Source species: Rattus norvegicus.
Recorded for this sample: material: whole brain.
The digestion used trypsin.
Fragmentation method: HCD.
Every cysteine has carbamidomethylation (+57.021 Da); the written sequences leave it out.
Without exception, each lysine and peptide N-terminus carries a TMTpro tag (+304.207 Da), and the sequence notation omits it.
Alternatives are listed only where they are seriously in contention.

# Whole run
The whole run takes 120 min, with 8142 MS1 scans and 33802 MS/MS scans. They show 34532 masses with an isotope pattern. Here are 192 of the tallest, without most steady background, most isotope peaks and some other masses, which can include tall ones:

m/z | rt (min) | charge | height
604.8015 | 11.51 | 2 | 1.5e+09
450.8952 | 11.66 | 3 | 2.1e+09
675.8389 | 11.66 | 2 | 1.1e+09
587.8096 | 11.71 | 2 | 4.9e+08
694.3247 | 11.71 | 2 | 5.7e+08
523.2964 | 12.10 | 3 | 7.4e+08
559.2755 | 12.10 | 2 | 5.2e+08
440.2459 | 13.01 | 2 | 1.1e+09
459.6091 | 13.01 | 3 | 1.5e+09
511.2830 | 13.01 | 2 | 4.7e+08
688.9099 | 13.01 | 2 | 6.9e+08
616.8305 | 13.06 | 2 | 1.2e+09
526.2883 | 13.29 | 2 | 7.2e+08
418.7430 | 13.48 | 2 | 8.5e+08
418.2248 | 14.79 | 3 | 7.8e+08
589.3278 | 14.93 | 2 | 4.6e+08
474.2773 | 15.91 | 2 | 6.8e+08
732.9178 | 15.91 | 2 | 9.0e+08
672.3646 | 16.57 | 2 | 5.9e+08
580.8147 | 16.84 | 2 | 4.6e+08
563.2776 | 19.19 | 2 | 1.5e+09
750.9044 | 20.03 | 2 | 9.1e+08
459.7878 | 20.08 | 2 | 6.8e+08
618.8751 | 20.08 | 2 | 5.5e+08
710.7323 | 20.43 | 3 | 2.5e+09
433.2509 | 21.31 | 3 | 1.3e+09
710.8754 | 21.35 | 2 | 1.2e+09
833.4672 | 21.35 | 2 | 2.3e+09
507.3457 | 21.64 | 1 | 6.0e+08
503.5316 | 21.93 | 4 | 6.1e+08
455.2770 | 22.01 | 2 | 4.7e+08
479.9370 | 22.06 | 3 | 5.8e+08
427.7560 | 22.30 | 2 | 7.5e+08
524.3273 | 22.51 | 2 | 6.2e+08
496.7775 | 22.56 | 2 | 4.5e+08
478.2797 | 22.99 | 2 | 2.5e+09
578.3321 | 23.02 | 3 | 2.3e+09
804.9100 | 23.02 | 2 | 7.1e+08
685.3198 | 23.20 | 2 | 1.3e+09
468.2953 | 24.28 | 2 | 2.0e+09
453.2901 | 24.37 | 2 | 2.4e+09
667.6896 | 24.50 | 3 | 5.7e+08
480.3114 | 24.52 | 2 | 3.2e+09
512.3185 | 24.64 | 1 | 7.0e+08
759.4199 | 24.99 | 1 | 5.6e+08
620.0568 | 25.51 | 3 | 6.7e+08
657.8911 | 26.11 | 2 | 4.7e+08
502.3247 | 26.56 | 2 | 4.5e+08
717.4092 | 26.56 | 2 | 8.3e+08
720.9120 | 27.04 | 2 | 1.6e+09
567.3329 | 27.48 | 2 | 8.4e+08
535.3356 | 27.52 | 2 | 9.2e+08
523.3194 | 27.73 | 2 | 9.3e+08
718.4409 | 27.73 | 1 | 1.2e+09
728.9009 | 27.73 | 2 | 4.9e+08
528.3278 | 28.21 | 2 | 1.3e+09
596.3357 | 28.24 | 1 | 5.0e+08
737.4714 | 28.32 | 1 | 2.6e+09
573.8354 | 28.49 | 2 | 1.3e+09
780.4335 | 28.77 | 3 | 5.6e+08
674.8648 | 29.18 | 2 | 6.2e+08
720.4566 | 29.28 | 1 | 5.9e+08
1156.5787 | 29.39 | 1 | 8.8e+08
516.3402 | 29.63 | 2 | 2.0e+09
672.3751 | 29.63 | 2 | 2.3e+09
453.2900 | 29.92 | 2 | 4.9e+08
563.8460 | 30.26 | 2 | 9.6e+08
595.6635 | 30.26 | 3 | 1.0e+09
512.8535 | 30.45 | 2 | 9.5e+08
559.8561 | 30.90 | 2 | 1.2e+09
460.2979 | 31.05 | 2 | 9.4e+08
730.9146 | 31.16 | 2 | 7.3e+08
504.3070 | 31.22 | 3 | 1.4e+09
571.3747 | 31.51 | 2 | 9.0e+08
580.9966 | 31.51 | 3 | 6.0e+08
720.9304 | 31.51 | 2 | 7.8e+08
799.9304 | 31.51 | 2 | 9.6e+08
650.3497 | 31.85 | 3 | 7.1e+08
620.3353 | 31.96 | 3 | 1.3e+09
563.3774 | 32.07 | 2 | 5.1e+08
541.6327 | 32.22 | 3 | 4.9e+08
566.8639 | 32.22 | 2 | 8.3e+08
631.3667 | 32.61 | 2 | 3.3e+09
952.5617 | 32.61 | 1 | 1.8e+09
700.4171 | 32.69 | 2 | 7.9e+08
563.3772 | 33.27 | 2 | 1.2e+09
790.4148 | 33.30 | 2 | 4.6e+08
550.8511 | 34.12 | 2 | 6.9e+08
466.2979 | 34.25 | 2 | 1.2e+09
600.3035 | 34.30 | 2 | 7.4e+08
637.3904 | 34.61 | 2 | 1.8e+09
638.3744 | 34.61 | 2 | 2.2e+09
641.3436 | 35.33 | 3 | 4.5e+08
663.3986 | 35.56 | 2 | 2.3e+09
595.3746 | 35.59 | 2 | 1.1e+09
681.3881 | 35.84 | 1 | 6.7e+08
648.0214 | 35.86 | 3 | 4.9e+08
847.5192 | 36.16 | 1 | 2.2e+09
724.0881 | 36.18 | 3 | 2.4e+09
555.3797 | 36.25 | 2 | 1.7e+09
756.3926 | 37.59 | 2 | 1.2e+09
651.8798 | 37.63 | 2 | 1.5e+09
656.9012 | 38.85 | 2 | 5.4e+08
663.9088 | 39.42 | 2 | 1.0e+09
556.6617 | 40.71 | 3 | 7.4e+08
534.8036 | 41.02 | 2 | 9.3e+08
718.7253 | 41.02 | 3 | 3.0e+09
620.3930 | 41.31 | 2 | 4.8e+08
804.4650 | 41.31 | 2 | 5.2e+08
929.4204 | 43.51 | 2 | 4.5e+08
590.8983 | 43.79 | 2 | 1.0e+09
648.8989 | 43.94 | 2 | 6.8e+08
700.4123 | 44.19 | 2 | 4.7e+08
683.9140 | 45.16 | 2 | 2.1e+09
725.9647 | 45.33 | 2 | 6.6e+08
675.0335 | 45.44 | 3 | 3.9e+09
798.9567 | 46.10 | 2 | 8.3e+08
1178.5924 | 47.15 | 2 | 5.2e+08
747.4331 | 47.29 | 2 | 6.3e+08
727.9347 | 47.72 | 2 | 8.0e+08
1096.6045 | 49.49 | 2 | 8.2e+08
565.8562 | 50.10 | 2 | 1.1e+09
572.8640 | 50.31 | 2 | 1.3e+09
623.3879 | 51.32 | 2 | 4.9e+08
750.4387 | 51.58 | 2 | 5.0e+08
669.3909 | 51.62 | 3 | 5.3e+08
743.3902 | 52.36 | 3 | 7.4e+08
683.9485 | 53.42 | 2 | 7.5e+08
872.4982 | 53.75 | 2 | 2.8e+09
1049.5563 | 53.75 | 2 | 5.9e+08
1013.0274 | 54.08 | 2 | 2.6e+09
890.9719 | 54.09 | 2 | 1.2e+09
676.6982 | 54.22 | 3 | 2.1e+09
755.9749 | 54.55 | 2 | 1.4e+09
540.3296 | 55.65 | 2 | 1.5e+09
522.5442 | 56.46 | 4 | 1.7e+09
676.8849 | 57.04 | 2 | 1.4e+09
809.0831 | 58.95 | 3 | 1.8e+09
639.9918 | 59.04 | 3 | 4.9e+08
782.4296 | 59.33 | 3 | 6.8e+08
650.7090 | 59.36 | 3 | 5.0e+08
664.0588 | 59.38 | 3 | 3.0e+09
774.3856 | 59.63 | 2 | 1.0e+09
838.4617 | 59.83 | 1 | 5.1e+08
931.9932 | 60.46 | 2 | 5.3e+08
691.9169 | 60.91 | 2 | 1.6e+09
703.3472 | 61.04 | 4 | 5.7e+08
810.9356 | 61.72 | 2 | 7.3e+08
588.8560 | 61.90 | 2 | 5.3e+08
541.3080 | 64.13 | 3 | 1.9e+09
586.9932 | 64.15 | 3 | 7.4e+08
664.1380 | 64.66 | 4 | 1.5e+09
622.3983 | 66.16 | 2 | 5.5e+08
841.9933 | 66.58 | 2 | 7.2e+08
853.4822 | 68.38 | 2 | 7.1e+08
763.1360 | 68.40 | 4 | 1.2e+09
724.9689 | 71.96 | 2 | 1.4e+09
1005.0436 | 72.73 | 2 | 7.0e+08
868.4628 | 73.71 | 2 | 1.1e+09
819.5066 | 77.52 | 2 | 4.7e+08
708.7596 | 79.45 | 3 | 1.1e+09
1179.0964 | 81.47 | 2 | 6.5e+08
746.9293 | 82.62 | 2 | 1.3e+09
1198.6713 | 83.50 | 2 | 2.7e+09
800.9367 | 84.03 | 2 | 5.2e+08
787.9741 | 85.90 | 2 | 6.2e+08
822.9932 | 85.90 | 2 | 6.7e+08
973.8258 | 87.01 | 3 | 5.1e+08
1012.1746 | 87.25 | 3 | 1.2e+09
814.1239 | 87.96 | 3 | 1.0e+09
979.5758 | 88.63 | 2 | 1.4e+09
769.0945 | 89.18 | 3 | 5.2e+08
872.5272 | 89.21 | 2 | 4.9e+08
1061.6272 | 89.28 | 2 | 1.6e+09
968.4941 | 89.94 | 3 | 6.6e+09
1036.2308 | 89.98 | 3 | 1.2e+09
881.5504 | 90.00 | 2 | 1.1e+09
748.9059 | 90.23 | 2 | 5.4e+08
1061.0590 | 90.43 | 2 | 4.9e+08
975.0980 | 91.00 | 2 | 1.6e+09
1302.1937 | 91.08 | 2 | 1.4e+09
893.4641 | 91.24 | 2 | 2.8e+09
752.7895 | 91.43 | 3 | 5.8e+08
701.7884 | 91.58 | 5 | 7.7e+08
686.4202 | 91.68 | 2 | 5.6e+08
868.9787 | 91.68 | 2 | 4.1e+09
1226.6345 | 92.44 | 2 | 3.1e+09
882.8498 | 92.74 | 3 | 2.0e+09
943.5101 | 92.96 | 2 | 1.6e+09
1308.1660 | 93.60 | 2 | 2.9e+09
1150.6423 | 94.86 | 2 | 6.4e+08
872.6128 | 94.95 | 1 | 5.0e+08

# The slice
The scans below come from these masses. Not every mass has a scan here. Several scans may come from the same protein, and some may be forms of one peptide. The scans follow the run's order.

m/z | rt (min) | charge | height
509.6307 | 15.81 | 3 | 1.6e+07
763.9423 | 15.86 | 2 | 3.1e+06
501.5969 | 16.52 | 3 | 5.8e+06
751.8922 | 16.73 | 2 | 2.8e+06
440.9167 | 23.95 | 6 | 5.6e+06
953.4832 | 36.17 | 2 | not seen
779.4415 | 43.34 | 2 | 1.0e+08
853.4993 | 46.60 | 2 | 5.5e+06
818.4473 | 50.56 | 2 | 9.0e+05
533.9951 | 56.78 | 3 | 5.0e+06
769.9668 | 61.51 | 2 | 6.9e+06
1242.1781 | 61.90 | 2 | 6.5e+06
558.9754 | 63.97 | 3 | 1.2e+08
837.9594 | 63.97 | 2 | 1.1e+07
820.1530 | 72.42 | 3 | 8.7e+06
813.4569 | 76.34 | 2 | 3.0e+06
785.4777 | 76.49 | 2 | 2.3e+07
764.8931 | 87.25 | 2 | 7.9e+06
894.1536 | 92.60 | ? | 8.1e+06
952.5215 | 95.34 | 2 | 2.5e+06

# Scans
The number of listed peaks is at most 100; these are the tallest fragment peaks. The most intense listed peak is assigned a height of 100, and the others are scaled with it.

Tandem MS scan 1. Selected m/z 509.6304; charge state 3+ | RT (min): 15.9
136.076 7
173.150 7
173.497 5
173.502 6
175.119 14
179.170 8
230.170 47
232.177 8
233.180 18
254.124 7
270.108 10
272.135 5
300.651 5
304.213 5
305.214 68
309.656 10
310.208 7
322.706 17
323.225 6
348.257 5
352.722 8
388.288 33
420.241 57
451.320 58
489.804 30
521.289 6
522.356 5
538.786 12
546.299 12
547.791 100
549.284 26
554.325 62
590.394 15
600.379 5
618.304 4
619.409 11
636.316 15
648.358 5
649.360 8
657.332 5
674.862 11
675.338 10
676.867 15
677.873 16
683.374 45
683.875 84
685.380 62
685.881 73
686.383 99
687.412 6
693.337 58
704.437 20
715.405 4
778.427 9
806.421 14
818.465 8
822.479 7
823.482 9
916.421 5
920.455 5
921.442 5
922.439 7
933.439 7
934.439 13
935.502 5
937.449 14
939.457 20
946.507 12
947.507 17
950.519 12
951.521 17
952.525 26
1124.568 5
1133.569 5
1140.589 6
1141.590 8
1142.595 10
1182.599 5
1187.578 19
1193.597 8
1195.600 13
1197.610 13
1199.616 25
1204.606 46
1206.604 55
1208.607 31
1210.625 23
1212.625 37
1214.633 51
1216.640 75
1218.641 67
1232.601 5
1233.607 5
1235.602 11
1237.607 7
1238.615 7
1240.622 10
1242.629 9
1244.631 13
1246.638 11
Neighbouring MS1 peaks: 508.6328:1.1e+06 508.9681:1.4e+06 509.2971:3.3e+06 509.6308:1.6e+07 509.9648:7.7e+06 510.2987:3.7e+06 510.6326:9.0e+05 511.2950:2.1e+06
Matched peaks: [(305.214, "cleaved tag"), (554.325, "y7 2+"), (693.337, "b4"), (451.320, "y1"), (420.241, "b1"), (489.804, "y6 2+"), (549.284, "b2"), (704.437, "y3-NH3"), (590.394, "y2-NH3"), (636.316, "b3"), (806.421, "b5"), (538.786, "b7 2+"), (778.427, "a5"), (352.722, "y3-NH3 2+"), (521.289, "a2"), (304.213, "y2 2+"), (618.304, "b3-H2O")]
Top hit: DESGLNRK [almost certain, 99%]
From: Septin-4 (Septin4, A0A096MJN4) (or a close relative)

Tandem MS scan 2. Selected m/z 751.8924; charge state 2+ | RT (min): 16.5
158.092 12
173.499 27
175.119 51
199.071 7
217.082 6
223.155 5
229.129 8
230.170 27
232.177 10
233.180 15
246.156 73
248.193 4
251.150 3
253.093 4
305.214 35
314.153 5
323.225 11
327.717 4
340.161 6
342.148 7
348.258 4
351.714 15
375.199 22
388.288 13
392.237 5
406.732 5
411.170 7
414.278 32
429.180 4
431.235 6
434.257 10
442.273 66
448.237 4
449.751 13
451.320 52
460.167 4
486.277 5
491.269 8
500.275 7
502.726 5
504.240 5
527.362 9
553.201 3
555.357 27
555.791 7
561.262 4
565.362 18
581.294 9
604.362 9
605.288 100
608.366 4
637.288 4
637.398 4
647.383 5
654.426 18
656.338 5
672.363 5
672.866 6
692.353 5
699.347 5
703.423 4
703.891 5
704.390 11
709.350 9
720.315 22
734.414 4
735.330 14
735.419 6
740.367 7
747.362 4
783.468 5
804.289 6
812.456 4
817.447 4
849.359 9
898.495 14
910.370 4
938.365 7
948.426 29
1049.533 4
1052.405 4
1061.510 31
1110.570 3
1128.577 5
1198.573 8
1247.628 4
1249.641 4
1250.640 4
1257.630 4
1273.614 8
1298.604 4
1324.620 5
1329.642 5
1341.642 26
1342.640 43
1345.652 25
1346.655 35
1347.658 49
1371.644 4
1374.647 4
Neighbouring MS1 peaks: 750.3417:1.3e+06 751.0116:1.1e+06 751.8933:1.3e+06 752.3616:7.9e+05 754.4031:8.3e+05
Matched peaks: [(605.288, "y5"), (246.156, "y2"), (442.273, "b1"), (175.119, "y1"), (305.214, "cleaved tag"), (414.278, "a1"), (1061.510, "y9"), (948.426, "y8"), (555.357, "b2"), (375.199, "y3"), (720.315, "y6"), (654.426, "b3"), (898.495, "b5"), (449.751, "b5 2+"), (158.092, "y1-NH3"), (849.359, "y7"), (527.362, "a2"), (229.129, "y2-NH3"), (491.269, "b6-H2O 2+"), (199.071, "internal DT-H2O"), (555.791, "b7-H2O 2+"), (500.275, "b6 2+"), (217.082, "internal DT"), (504.240, "y4"), (783.468, "b4"), (1128.577, "b7"), (1257.630, "b8"), (1110.570, "b7-H2O")]
Top hit: HIVEDTEEAR [almost certain, 99%]
From: Methionine synthase (Mtr, Q9Z2Q4)

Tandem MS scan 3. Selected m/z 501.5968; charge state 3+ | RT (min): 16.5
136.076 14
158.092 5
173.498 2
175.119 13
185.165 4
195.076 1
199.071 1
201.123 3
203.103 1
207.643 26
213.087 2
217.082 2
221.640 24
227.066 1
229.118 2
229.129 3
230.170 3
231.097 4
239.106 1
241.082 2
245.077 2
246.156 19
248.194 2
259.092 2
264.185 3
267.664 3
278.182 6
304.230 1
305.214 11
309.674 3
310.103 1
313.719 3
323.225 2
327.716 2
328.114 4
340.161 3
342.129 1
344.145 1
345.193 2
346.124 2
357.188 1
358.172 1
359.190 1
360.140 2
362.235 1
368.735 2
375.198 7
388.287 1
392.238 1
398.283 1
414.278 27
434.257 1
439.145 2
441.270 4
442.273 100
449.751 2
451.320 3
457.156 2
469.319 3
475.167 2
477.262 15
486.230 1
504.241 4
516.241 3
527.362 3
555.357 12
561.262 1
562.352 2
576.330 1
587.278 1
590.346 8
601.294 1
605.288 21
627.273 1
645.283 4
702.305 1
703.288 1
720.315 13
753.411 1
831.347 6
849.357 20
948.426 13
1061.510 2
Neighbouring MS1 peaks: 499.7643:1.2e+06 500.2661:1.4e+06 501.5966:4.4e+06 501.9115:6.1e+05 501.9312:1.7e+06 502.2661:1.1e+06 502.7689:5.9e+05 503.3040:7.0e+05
The same neutral mass as scan 2, at another charge and at about the same time. Recurring here: that scan's y2, y3, y4, y5, y6, y7, y8 and y9.
Matched peaks: [(442.273, "b1"), (414.278, "a1"), (221.640, "b1 2+"), (605.288, "y5"), (849.357, "y7"), (246.156, "y2"), (175.119, "y1"), (948.426, "y8"), (720.315, "y6"), (555.357, "b2"), (305.214, "cleaved tag"), (375.198, "y3"), (278.182, "b2 2+"), (831.347, "y7-H2O"), (158.092, "y1-NH3"), (504.241, "y4"), (328.114, "internal EDT-H2O"), (231.097, "internal TE"), (229.129, "y2-NH3"), (527.362, "a2"), (201.123, "internal VE-CO"), (360.140, "internal TEE"), (213.087, "internal TE-H2O"), (1061.510, "y9"), (241.082, "internal EE-H2O"), (229.118, "internal VE"), (327.716, "b3 2+"), (449.751, "b5 2+"), (475.167, "internal EDTE"), (217.082, "internal DT"), (346.124, "internal EDT"), (259.092, "internal EE"), (245.077, "internal ED"), (702.305, "y6-H2O"), (358.172, "y3-NH3"), (227.066, "internal ED-H2O"), (703.288, "y6-NH3"), (486.230, "y4-H2O"), (392.238, "b4 2+"), (199.071, "internal DT-H2O"), (357.188, "y3-H2O"), (342.129, "internal TEE-H2O"), (203.103, "internal TE-CO"), (344.145, "internal VED"), (587.278, "y5-H2O")]
Top hit: HIVEDTEEAR [almost certain, 99%]
From: Methionine synthase (Mtr, Q9Z2Q4)

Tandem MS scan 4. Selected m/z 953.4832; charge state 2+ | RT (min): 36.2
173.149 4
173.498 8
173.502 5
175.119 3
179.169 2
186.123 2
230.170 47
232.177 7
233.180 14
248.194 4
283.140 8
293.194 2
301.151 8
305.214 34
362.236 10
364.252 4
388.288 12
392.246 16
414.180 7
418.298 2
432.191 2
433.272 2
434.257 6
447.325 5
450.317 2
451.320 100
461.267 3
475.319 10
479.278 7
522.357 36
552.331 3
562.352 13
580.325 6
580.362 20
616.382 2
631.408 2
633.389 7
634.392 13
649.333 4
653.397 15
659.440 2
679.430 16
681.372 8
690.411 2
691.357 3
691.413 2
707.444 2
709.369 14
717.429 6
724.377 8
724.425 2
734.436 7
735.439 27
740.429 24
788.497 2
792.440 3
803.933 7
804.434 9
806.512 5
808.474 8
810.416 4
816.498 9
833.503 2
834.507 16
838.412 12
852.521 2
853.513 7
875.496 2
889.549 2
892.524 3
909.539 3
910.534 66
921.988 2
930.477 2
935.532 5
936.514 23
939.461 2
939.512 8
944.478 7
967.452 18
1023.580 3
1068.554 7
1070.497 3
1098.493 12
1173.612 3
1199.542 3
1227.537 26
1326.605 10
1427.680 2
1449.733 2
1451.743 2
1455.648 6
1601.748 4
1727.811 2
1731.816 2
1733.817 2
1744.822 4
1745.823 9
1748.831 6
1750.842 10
Matched peaks: [(451.320, "y1"), (305.214, "cleaved tag"), (1227.537, "b8"), (580.362, "y2"), (967.452, "b6"), (679.430, "y3"), (392.246, "b1"), (709.369, "b4"), (562.352, "y2-H2O"), (838.412, "b5"), (1098.493, "b7"), (1326.605, "b9"), (939.512, "y5"), (808.474, "y4"), (681.372, "a4"), (944.478, "p-H2O 2+"), (479.278, "b2"), (1068.554, "y6"), (580.325, "b3"), (1455.648, "b10"), (364.252, "a1"), (810.416, "a5"), (1199.542, "a8"), (691.357, "b4-H2O"), (552.331, "a3"), (461.267, "b2-H2O"), (1070.497, "a7"), (939.461, "a6"), (1427.680, "y9")]
Top hit: SSTEEEMEVEK [almost certain, 99%]
From: Golgin B1 (Golgb1, G3V6A8)

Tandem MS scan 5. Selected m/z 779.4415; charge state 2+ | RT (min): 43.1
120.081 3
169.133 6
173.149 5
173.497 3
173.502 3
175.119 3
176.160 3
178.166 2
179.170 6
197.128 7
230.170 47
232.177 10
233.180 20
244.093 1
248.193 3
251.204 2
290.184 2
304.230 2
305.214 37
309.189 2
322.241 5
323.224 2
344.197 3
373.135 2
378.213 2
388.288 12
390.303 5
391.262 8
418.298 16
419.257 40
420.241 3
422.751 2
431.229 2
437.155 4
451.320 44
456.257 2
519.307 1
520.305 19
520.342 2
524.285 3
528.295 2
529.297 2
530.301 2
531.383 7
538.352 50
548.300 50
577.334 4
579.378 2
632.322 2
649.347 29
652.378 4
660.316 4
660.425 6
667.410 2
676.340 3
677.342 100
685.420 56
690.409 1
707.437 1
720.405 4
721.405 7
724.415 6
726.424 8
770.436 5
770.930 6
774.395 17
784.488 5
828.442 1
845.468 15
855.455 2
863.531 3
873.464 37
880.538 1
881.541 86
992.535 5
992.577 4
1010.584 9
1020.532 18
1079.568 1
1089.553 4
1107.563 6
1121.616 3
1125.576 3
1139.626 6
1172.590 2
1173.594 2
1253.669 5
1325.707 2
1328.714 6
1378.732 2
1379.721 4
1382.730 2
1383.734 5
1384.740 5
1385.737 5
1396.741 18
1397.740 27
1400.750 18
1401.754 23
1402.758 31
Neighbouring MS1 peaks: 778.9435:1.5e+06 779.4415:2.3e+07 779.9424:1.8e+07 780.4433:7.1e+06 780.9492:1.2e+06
Matched peaks: [(677.342, "b3"), (881.541, "y5"), (685.420, "y3"), (548.300, "b2"), (538.352, "y2"), (451.320, "y1"), (419.257, "b1"), (305.214, "cleaved tag"), (873.464, "b5"), (649.347, "a3"), (520.305, "a2"), (1020.532, "b6"), (774.395, "b4"), (845.468, "a5"), (1010.584, "y6"), (391.262, "a1"), (197.128, "internal PV"), (770.930, "p-NH3 2+"), (1139.626, "y7"), (169.133, "internal PV-CO"), (1107.563, "b7"), (784.488, "y4"), (992.535, "a6"), (770.436, "p-H2O 2+"), (660.316, "b3-NH3"), (1089.553, "b7-H2O"), (992.577, "y6-H2O"), (1121.616, "y7-H2O"), (120.081, "imm F"), (344.197, "internal PVF"), (863.531, "y5-H2O"), (520.342, "y2-H2O"), (431.229, "internal PVFS"), (855.455, "b5-H2O"), (667.410, "y3-H2O"), (1079.568, "a7")]
Top hit: NEEPVFSK [almost certain, 99%]
From: A-type potassium channel modulatory protein DPP6 (Dpp6, P46101)

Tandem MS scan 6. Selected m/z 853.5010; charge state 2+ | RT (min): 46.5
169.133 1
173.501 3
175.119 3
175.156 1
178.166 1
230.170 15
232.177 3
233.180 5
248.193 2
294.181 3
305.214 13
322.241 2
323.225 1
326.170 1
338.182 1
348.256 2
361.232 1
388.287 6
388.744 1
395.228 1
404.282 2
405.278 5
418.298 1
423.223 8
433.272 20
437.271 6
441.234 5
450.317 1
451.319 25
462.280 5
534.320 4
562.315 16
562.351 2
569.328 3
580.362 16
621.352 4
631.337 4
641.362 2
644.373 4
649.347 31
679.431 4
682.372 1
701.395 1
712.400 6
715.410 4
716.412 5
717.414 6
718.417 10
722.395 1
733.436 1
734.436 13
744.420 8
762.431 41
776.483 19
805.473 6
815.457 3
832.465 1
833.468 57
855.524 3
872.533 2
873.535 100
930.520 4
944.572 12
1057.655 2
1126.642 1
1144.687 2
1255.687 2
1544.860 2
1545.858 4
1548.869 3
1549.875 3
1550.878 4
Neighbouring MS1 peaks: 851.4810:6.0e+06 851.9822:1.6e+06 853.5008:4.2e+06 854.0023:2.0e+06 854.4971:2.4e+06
Matched peaks: [(873.535, "y5"), (833.468, "b5"), (762.431, "b4"), (649.347, "b3"), (451.319, "y1"), (433.272, "b1"), (776.483, "y4"), (580.362, "y2"), (562.315, "b2"), (734.436, "a4"), (305.214, "cleaved tag"), (944.572, "y6"), (744.420, "b4-H2O"), (423.223, "internal PPVE"), (805.473, "a5"), (437.271, "y5 2+"), (405.278, "a1"), (679.431, "y3"), (621.352, "a3"), (631.337, "b3-H2O"), (930.520, "b6"), (534.320, "a2"), (294.181, "internal PPV"), (855.524, "y5-H2O"), (815.457, "b5-H2O"), (562.351, "y2-H2O"), (1255.687, "b9"), (1144.687, "y8"), (1057.655, "y7"), (1126.642, "b8"), (326.170, "internal PVE")]
Top hit: QESLAPPVEK [almost certain, 99%]
From: Promyelocytic leukemia zinc finger protein (Zbtb16, F7EQW2)

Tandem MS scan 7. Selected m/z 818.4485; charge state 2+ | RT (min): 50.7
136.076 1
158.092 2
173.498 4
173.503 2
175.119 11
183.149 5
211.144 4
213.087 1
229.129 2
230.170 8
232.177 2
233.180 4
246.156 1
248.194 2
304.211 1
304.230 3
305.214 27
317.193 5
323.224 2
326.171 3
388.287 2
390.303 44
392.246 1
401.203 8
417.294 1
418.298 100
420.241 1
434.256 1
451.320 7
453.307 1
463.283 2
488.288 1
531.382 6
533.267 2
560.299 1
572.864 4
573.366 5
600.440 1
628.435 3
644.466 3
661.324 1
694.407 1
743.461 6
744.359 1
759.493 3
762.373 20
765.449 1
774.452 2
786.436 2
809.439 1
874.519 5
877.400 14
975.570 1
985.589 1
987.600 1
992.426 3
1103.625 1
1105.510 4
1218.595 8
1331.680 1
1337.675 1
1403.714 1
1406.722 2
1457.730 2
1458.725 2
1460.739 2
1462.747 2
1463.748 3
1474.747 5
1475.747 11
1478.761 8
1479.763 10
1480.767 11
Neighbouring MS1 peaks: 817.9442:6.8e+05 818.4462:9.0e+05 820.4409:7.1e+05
Matched peaks: [(418.298, "b1"), (390.303, "a1"), (305.214, "cleaved tag"), (762.373, "y7"), (877.400, "y8"), (175.119, "y1"), (1218.595, "y11"), (531.382, "b2"), (874.519, "b5"), (317.193, "y3"), (1105.510, "y10"), (992.426, "y9"), (759.493, "b4"), (644.466, "b3"), (158.092, "y1-NH3"), (533.267, "y5"), (229.129, "y2-NH3"), (975.570, "b6"), (809.439, "p-H2O 2+"), (246.156, "y2"), (1103.625, "b7"), (661.324, "y6"), (744.359, "y7-H2O")]
Top hit: ILLDDTQSEAAR [almost certain, 99%]
From: Golgin B1 (Golgb1, G3V6A8)

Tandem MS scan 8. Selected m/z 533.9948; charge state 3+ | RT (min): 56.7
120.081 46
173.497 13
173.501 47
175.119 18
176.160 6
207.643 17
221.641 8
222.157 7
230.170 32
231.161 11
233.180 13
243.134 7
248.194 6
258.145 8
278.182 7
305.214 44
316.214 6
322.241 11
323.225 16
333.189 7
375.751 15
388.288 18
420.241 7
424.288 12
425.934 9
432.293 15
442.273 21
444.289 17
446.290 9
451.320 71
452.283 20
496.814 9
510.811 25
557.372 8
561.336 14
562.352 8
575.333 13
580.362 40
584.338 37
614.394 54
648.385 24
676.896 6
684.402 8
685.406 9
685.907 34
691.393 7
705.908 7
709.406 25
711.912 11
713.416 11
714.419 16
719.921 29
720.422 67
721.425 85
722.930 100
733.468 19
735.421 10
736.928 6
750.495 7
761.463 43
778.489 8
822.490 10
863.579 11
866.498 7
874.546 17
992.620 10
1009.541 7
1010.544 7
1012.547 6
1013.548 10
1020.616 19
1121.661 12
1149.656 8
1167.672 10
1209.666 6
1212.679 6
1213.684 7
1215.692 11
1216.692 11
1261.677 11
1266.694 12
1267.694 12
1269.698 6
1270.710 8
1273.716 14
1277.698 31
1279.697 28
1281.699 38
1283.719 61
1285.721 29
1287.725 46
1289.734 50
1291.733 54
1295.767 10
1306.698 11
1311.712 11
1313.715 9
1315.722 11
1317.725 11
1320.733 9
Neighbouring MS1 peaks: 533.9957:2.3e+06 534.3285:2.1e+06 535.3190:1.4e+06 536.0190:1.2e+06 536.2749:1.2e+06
Matched peaks: [(451.320, "y1"), (614.394, "b3-NH3"), (120.081, "imm F"), (305.214, "cleaved tag"), (761.463, "b4-NH3"), (580.362, "y2"), (709.406, "y3"), (510.811, "b6 2+"), (1020.616, "b6"), (874.546, "b5-NH3"), (561.336, "y7-H2O 2+"), (575.333, "b7 2+"), (1121.661, "y7-H2O"), (231.161, "b1 2+"), (822.490, "y4"), (992.620, "a6"), (446.290, "b5 2+"), (557.372, "b2-NH3"), (1149.656, "b7"), (778.489, "b4"), (562.352, "y2-H2O"), (750.495, "a4"), (691.393, "y3-H2O"), (316.214, "b3 2+")]
Top hit: RLGFLEEK [almost certain, 99%]
From: A-type potassium channel modulatory protein DPP6 (Dpp6, P46101)

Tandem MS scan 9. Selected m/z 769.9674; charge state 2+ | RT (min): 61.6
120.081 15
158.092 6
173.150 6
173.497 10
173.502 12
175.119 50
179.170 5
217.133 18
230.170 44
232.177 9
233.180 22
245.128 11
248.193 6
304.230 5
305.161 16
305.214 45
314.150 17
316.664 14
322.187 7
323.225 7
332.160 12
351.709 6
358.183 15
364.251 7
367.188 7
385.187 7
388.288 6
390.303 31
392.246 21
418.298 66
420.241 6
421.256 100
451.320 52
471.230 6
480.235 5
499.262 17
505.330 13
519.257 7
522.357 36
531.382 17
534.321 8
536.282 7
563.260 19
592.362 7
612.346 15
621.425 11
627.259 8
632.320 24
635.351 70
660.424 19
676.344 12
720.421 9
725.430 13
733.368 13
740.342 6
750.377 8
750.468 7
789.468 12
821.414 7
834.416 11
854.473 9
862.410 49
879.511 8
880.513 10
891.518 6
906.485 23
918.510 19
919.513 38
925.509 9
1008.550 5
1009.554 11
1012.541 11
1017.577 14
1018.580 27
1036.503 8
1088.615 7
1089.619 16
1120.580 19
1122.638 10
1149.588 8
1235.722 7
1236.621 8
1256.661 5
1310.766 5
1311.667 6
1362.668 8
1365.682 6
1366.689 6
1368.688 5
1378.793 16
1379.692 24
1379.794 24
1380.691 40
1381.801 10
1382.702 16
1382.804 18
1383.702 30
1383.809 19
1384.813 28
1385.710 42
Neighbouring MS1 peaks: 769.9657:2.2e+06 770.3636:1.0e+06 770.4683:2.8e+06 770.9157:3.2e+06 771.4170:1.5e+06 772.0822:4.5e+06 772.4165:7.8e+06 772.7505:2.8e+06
Matched peaks: [(418.298, "b1"), (451.320, "y1"), (305.214, "cleaved tag"), (522.357, "y2"), (390.303, "a1"), (918.510, "b5"), (660.424, "b3"), (531.382, "b2"), (1017.577, "b6"), (505.330, "y2-NH3"), (789.468, "b4"), (621.425, "y3"), (879.511, "y5"), (1088.615, "b7"), (750.468, "y4"), (1008.550, "y6")]
Top hit: LLEEEVAK [almost certain, 99%]
From: Golgin B1 (Golgb1, G3V6A8)

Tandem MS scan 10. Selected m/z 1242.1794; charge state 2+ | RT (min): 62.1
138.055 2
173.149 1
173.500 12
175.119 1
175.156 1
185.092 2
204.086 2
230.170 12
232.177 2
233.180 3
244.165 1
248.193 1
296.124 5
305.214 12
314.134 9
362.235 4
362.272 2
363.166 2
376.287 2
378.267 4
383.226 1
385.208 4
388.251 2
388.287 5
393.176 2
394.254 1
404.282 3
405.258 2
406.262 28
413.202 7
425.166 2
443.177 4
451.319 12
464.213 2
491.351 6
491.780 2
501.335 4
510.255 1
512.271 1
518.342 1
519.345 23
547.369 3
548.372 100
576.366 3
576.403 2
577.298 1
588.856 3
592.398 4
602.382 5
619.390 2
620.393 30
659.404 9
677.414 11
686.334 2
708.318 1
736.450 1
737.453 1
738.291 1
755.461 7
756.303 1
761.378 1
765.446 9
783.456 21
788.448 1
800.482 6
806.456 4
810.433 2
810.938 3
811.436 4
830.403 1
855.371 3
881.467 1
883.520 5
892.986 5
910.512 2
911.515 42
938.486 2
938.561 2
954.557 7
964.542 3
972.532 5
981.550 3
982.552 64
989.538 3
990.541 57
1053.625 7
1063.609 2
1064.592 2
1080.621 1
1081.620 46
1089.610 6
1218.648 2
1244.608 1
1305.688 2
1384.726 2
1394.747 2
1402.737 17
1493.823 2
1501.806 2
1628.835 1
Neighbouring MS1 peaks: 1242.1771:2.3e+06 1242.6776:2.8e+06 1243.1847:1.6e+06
Matched peaks: [(548.372, "y2"), (982.552, "b6"), (990.541, "y6"), (1081.620, "b7"), (911.515, "b5"), (620.393, "b3"), (406.262, "b1"), (519.345, "b2"), (783.456, "b4"), (1402.737, "y10"), (305.214, "cleaved tag"), (451.319, "y1"), (677.414, "y3"), (314.134, "internal PSE"), (659.404, "y3-H2O"), (765.446, "b4-H2O"), (954.557, "a6"), (755.461, "a4"), (1053.625, "a7"), (413.202, "internal VPSE"), (491.351, "a2"), (1089.610, "y7"), (602.382, "b3-H2O"), (883.520, "a5"), (972.532, "y6-H2O"), (296.124, "internal PSE-H2O"), (443.177, "internal PSEE"), (501.335, "b2-H2O"), (806.456, "y4"), (378.267, "a1"), (592.398, "a3"), (964.542, "b6-H2O"), (1493.823, "b11"), (185.092, "internal PS"), (1384.726, "y10-H2O"), (1064.592, "b7-NH3"), (464.213, "internal TYQA"), (1218.648, "y8"), (1394.747, "b10"), (393.176, "internal TYQ"), (1501.806, "y11"), (1305.688, "y9"), (363.166, "internal YQA"), (1063.609, "b7-H2O"), (788.448, "y4-H2O"), (510.255, "internal PSEVP")]
Top hit: TITYQAVPSEVPSEEPK [almost certain, 99%]
From: Eukaryotic translation initiation factor 2A (Eif2a, A0A8I6GH40)

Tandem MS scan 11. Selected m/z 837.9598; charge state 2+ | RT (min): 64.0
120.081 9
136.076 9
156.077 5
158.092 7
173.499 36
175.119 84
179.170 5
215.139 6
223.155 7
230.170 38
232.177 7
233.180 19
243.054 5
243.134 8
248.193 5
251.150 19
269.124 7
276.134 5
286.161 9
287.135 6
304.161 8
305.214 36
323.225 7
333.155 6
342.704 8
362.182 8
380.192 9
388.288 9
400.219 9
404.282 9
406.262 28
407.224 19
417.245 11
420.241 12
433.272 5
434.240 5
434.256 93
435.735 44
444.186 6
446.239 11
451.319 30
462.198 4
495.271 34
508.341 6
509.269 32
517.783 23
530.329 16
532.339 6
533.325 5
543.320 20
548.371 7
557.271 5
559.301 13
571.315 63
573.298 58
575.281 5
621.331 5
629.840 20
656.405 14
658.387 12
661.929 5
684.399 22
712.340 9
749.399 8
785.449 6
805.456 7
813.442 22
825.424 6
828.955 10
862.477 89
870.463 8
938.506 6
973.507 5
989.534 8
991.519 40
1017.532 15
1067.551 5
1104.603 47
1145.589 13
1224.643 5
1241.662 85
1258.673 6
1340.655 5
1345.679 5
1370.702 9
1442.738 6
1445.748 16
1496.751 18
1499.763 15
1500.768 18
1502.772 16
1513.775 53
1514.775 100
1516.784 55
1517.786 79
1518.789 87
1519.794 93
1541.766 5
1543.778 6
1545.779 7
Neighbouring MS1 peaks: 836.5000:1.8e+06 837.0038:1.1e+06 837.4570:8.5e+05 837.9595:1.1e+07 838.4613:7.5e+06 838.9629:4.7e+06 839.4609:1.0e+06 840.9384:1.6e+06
Matched peaks: [(434.256, "b1"), (862.477, "y7"), (1241.662, "y10"), (175.119, "y1"), (571.315, "b2"), (573.298, "b7 2+"), (1104.603, "y9"), (435.735, "b5 2+"), (991.519, "y8"), (305.214, "cleaved tag"), (509.269, "b6 2+"), (406.262, "a1"), (813.442, "b4"), (684.399, "b3"), (543.320, "a2"), (629.840, "b8 2+"), (251.150, "internal HL"), (530.329, "y4"), (1017.532, "b6"), (656.405, "a3"), (1145.589, "b7"), (658.387, "y5"), (446.239, "internal GFQL"), (417.245, "y3"), (828.955, "p-H2O 2+"), (400.219, "y3-NH3"), (380.192, "internal HLE"), (120.081, "imm F"), (362.182, "internal HLE-H2O"), (870.463, "b5"), (989.534, "a6"), (243.134, "internal LE"), (304.161, "y2"), (223.155, "internal HL-CO"), (158.092, "y1-NH3"), (805.456, "y6"), (785.449, "a4"), (1258.673, "b8"), (287.135, "y2-NH3"), (333.155, "internal GFQ"), (215.139, "internal LE-CO"), (1224.643, "y10-NH3"), (276.134, "internal FQ"), (621.331, "y10 2+"), (973.507, "y8-H2O"), (462.198, "internal EGFQ")]
Top hit: EHLEGFQLLER [almost certain, 99%]
From: Tyrosine 3-monooxygenase (Th, P04177)

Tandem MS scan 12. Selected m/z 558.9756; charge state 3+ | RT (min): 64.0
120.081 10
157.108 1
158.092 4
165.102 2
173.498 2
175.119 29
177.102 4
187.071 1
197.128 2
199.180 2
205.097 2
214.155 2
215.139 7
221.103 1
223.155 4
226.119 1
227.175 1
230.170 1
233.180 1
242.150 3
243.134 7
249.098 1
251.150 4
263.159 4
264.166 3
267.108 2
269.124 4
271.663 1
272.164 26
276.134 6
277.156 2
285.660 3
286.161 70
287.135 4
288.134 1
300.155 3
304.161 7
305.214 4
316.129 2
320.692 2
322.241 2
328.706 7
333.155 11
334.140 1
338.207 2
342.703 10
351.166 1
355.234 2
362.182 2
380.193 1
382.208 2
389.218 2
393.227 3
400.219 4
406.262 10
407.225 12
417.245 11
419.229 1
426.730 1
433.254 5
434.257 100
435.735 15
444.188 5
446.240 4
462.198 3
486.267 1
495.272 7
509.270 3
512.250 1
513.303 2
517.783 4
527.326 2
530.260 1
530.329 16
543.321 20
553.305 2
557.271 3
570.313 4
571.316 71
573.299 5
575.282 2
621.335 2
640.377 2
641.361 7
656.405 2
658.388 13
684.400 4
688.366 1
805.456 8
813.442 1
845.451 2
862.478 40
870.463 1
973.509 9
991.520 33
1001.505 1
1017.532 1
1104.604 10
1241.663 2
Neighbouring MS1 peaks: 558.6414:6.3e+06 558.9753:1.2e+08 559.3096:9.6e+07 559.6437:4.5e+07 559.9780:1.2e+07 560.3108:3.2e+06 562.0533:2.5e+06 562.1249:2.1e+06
Same neutral mass as scan 11, in a different charge state and at about the same time. Recurring here: that scan's y4, y5, y6, y7, y8, y9, y10 and y10 2+.
Matched peaks: [(434.257, "b1"), (571.316, "b2"), (286.161, "b2 2+"), (862.478, "y7"), (991.520, "y8"), (175.119, "y1"), (543.321, "a2"), (530.329, "y4"), (435.735, "b5 2+"), (658.388, "y5"), (407.225, "b4 2+"), (417.245, "y3"), (333.155, "internal GFQ"), (1104.604, "y9"), (406.262, "a1"), (342.703, "b3 2+"), (120.081, "imm F"), (973.509, "y8-H2O"), (805.456, "y6"), (243.134, "internal LE"), (641.361, "y5-NH3"), (304.161, "y2"), (215.139, "internal LE-CO"), (276.134, "internal FQ"), (573.299, "b7 2+"), (287.135, "y2-NH3"), (305.214, "cleaved tag"), (400.219, "y3-NH3"), (446.240, "internal GFQL"), (177.102, "internal GF-CO"), (684.400, "b3"), (251.150, "internal HL"), (158.092, "y1-NH3"), (223.155, "internal HL-CO"), (300.155, "internal LEG"), (509.270, "b6 2+"), (462.198, "internal EGFQ"), (242.150, "internal QL"), (640.377, "y5-H2O"), (205.097, "internal GF"), (199.180, "internal LL-CO"), (320.692, "y5-H2O 2+"), (277.156, "b2-H2O 2+"), (513.303, "y4-NH3"), (553.305, "p-NH3 3+"), (362.182, "internal HLE-H2O"), (316.129, "internal EGF-H2O"), (389.218, "internal FQL"), (845.451, "y7-NH3"), (1241.663, "y10"), (621.335, "y10 2+"), (214.155, "internal QL-CO"), (656.405, "a3"), (355.234, "internal QLL"), (227.175, "internal LL"), (813.442, "b4"), (380.193, "internal HLE"), (187.071, "internal EG"), (426.730, "b5-H2O 2+"), (334.140, "internal EGF"), (870.463, "b5"), (157.108, "y1-H2O"), (1017.532, "b6")]
Top hit: EHLEGFQLLER [almost certain, 99%]
From: Tyrosine 3-monooxygenase (Th, P04177)

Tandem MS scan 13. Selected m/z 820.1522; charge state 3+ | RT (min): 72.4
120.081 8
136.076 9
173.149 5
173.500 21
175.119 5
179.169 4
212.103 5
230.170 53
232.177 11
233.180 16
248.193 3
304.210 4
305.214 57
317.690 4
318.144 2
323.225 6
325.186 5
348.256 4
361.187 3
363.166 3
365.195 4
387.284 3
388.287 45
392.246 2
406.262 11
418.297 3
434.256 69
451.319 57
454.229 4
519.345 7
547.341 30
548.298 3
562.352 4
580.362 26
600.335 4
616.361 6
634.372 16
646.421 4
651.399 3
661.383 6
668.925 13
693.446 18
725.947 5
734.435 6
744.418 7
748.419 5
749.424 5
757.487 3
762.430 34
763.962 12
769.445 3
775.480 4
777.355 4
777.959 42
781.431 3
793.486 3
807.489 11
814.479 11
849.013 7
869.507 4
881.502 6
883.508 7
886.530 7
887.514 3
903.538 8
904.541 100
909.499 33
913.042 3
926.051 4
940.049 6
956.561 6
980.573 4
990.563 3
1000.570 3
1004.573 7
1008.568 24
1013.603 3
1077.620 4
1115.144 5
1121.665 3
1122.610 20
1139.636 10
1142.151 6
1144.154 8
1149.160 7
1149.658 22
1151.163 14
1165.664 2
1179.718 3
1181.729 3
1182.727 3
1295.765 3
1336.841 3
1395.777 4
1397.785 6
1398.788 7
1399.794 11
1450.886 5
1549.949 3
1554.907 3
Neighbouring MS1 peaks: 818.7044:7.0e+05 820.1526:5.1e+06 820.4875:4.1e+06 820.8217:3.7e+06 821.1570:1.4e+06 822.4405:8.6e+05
Matched peaks: [(904.541, "y5"), (434.256, "b1"), (305.214, "cleaved tag"), (451.319, "y1"), (777.959, "b8 2+"), (762.430, "b4"), (909.499, "b5"), (547.341, "b2"), (580.362, "y2"), (1008.568, "b6"), (1122.610, "b7"), (693.446, "y3"), (634.372, "b3"), (668.925, "y6 2+"), (807.489, "y4"), (814.479, "p-NH3 3+"), (406.262, "a1"), (120.081, "imm F"), (883.508, "b10 2+"), (744.418, "b4-H2O"), (886.530, "y5-H2O"), (1004.573, "b12 2+"), (519.345, "a2"), (849.013, "y9 2+"), (881.502, "a5"), (940.049, "b11 2+"), (734.435, "a4"), (616.361, "b3-H2O"), (956.561, "y11 2+"), (212.103, "internal PN"), (725.947, "y7 2+"), (1450.886, "y7"), (325.186, "internal PNL"), (454.229, "internal PNLE"), (775.480, "y8 2+"), (646.421, "internal VNK"), (980.573, "a6"), (562.352, "y2-H2O"), (1336.841, "y6"), (757.487, "internal KPNL"), (793.486, "internal FVNK"), (363.166, "internal SQF"), (887.514, "y5-NH3"), (769.445, "b8-NH3 2+"), (913.042, "y10 2+"), (990.563, "b6-H2O"), (361.187, "internal FVN"), (1549.949, "y8"), (1554.907, "b8")]
Top hit: EISQFVNKPNLEK [almost certain, 99%]
From: Golgin B1 (Golgb1, G3V6A8)

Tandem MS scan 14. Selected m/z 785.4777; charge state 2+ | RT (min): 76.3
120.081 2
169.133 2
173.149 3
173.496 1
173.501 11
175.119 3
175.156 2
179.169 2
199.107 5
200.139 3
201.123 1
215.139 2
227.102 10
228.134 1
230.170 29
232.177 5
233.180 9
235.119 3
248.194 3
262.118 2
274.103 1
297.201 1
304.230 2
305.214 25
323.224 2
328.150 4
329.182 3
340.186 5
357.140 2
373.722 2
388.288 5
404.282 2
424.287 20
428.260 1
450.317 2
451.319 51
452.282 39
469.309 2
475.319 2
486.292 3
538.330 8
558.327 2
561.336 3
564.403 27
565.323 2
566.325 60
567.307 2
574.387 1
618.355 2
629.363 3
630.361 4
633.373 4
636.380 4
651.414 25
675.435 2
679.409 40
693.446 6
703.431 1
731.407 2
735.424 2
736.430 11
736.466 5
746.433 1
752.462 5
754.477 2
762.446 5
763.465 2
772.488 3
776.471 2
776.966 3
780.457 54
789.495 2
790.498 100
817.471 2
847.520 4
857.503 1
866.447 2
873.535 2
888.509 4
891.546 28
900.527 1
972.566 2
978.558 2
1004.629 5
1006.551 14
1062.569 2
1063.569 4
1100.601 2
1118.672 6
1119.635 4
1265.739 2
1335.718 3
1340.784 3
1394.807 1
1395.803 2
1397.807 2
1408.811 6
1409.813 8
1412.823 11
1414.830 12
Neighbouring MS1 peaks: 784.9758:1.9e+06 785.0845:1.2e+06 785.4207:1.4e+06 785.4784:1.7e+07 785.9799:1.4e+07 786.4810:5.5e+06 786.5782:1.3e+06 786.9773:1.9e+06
Matched peaks: [(790.498, "y4"), (566.325, "b2"), (780.457, "b4"), (451.319, "y1"), (679.409, "b3"), (452.282, "b1"), (891.546, "y5"), (564.403, "y2"), (305.214, "cleaved tag"), (651.414, "a3"), (424.287, "a1"), (1006.551, "b6"), (227.102, "internal PE"), (538.330, "a2"), (693.446, "y3"), (1118.672, "y7"), (752.462, "a4"), (762.446, "b4-H2O"), (199.107, "internal TP"), (1004.629, "y6"), (340.186, "internal PEI"), (1119.635, "b7"), (328.150, "internal TPE"), (776.966, "p-NH3 2+"), (772.488, "y4-H2O"), (200.139, "internal NI-CO"), (329.182, "internal NIT"), (120.081, "imm F"), (776.471, "p-H2O 2+"), (215.139, "internal IT"), (675.435, "y3-H2O"), (978.558, "a6"), (873.535, "y5-H2O"), (228.134, "internal NI")]
Top hit: FNITPEIK [almost certain, 99%]
From: Carnitine O-acetyltransferase (Crat, Q704S8)

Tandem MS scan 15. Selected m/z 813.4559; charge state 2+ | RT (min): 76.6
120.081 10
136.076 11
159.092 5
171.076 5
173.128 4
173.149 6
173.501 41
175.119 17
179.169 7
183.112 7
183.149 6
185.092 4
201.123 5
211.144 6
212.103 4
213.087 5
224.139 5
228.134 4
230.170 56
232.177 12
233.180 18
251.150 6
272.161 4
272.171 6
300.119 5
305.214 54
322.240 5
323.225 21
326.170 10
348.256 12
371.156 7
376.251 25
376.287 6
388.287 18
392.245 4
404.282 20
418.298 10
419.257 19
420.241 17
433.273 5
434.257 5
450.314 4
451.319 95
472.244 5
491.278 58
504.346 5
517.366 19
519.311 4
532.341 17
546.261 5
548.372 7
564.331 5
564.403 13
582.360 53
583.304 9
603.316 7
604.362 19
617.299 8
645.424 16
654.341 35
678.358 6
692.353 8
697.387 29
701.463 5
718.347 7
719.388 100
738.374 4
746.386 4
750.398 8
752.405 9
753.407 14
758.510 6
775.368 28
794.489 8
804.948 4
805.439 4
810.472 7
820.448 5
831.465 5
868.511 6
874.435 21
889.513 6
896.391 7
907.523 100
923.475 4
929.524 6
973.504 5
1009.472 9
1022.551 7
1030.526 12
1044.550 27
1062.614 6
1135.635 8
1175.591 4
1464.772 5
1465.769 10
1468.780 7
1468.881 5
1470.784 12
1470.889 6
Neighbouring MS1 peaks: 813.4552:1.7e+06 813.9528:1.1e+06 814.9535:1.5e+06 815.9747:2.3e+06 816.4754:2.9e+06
Matched peaks: [(719.388, "b4"), (907.523, "y5"), (451.319, "y1"), (491.278, "b2"), (305.214, "cleaved tag"), (582.360, "y2"), (697.387, "y3"), (1044.550, "b7"), (376.251, "b1"), (604.362, "b3"), (348.256, "a1"), (326.170, "internal LDP"), (1135.635, "y7"), (810.472, "y4"), (1022.551, "y6"), (889.513, "y5-H2O"), (929.524, "b6"), (1175.591, "b8"), (804.948, "p-NH3 2+")]
Top hit: ADLDPLDMK [almost certain, 99%]
From: Chromosome alignment-maintaining phosphoprotein 1 (Champ1, A6IWF8)

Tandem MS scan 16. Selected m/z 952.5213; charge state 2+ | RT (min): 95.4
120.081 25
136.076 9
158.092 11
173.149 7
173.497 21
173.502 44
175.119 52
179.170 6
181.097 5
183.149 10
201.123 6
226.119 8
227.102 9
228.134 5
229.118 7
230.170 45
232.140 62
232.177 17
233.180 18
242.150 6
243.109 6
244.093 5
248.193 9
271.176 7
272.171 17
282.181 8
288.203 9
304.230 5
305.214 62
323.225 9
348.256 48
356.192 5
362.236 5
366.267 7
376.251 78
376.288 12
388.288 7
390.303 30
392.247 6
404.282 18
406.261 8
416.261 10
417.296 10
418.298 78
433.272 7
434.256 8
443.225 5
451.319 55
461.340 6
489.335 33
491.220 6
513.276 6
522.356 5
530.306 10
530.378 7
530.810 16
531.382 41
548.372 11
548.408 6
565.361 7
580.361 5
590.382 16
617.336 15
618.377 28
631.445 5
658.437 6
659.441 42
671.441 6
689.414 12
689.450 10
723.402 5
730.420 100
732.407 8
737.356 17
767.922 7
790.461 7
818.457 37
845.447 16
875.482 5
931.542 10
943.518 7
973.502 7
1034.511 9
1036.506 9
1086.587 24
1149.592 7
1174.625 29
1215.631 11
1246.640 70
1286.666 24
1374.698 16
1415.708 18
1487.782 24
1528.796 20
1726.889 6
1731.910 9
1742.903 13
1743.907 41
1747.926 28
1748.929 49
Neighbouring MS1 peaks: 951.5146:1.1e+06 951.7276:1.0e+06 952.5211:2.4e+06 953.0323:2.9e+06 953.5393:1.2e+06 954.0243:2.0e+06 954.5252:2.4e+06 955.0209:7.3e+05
Matched peaks: [(730.420, "y6"), (376.251, "b1"), (305.214, "cleaved tag"), (175.119, "y1"), (348.256, "a1"), (818.457, "b5"), (489.335, "b2"), (1174.625, "b8"), (618.377, "b3"), (1086.587, "y9"), (1286.666, "y11"), (1528.796, "y13"), (1415.708, "y12"), (845.447, "y7"), (590.382, "a3"), (617.336, "y5"), (689.414, "b4"), (1215.631, "y10"), (158.092, "y1-NH3"), (931.542, "b6"), (416.261, "y3"), (530.306, "y4"), (288.203, "y2"), (973.502, "y8"), (790.461, "a5"), (943.518, "p-H2O 2+"), (271.176, "y2-NH3"), (461.340, "a2"), (513.276, "y4-NH3"), (443.225, "internal LSNQ"), (356.192, "internal NQL")]
Top hit: ALEAELQDLSNQLR [almost certain, 99%]
From: Tetratricopeptide repeat protein 27 (Ttc27, D3ZTG2)

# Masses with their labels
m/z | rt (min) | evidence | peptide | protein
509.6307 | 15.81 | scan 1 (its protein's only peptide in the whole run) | DESGLNRK | Septin4 (or a close relative) (rests on one peptide)
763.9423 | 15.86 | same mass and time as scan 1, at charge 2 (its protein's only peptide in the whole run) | DESGLNRK | Septin4 (or a close relative) (rests on one peptide)
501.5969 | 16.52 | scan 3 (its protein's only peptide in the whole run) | HIVEDTEEAR | Mtr (rests on one peptide)
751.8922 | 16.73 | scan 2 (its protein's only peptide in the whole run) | HIVEDTEEAR | Mtr (rests on one peptide)
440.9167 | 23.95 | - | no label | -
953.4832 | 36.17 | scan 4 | SSTEEEMEVEK | Golgb1
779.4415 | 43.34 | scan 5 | NEEPVFSK | Dpp6
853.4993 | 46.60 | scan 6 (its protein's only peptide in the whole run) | QESLAPPVEK | Zbtb16 (rests on one peptide)
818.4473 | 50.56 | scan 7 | ILLDDTQSEAAR | Golgb1
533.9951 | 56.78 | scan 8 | RLGFLEEK | Dpp6
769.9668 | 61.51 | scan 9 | LLEEEVAK | Golgb1
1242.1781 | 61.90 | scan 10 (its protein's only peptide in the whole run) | TITYQAVPSEVPSEEPK | Eif2a (rests on one peptide)
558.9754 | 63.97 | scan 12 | EHLEGFQLLER | Th
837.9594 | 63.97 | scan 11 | EHLEGFQLLER | Th
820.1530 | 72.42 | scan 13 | EISQFVNKPNLEK | Golgb1
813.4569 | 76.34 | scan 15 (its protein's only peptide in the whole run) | ADLDPLDMK | Champ1 (rests on one peptide)
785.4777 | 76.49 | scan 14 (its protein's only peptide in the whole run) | FNITPEIK | Crat (rests on one peptide)
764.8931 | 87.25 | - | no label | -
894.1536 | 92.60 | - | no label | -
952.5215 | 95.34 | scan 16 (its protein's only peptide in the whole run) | ALEAELQDLSNQLR | Ttc27 (rests on one peptide)

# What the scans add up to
- Scans 4, 7, 9 and 13: 4 peptides of Golgin B1 (Golgb1, G3V6A8). These scans cover residues 136-146, 432-444, 1863-1870 and 2059-2070 of its 3228 residues.
- Scans 5 and 8: 2 peptides of A-type potassium channel modulatory protein DPP6 (Dpp6, P46101). These scans cover residues 428-435 and 673-680 of its 859 residues.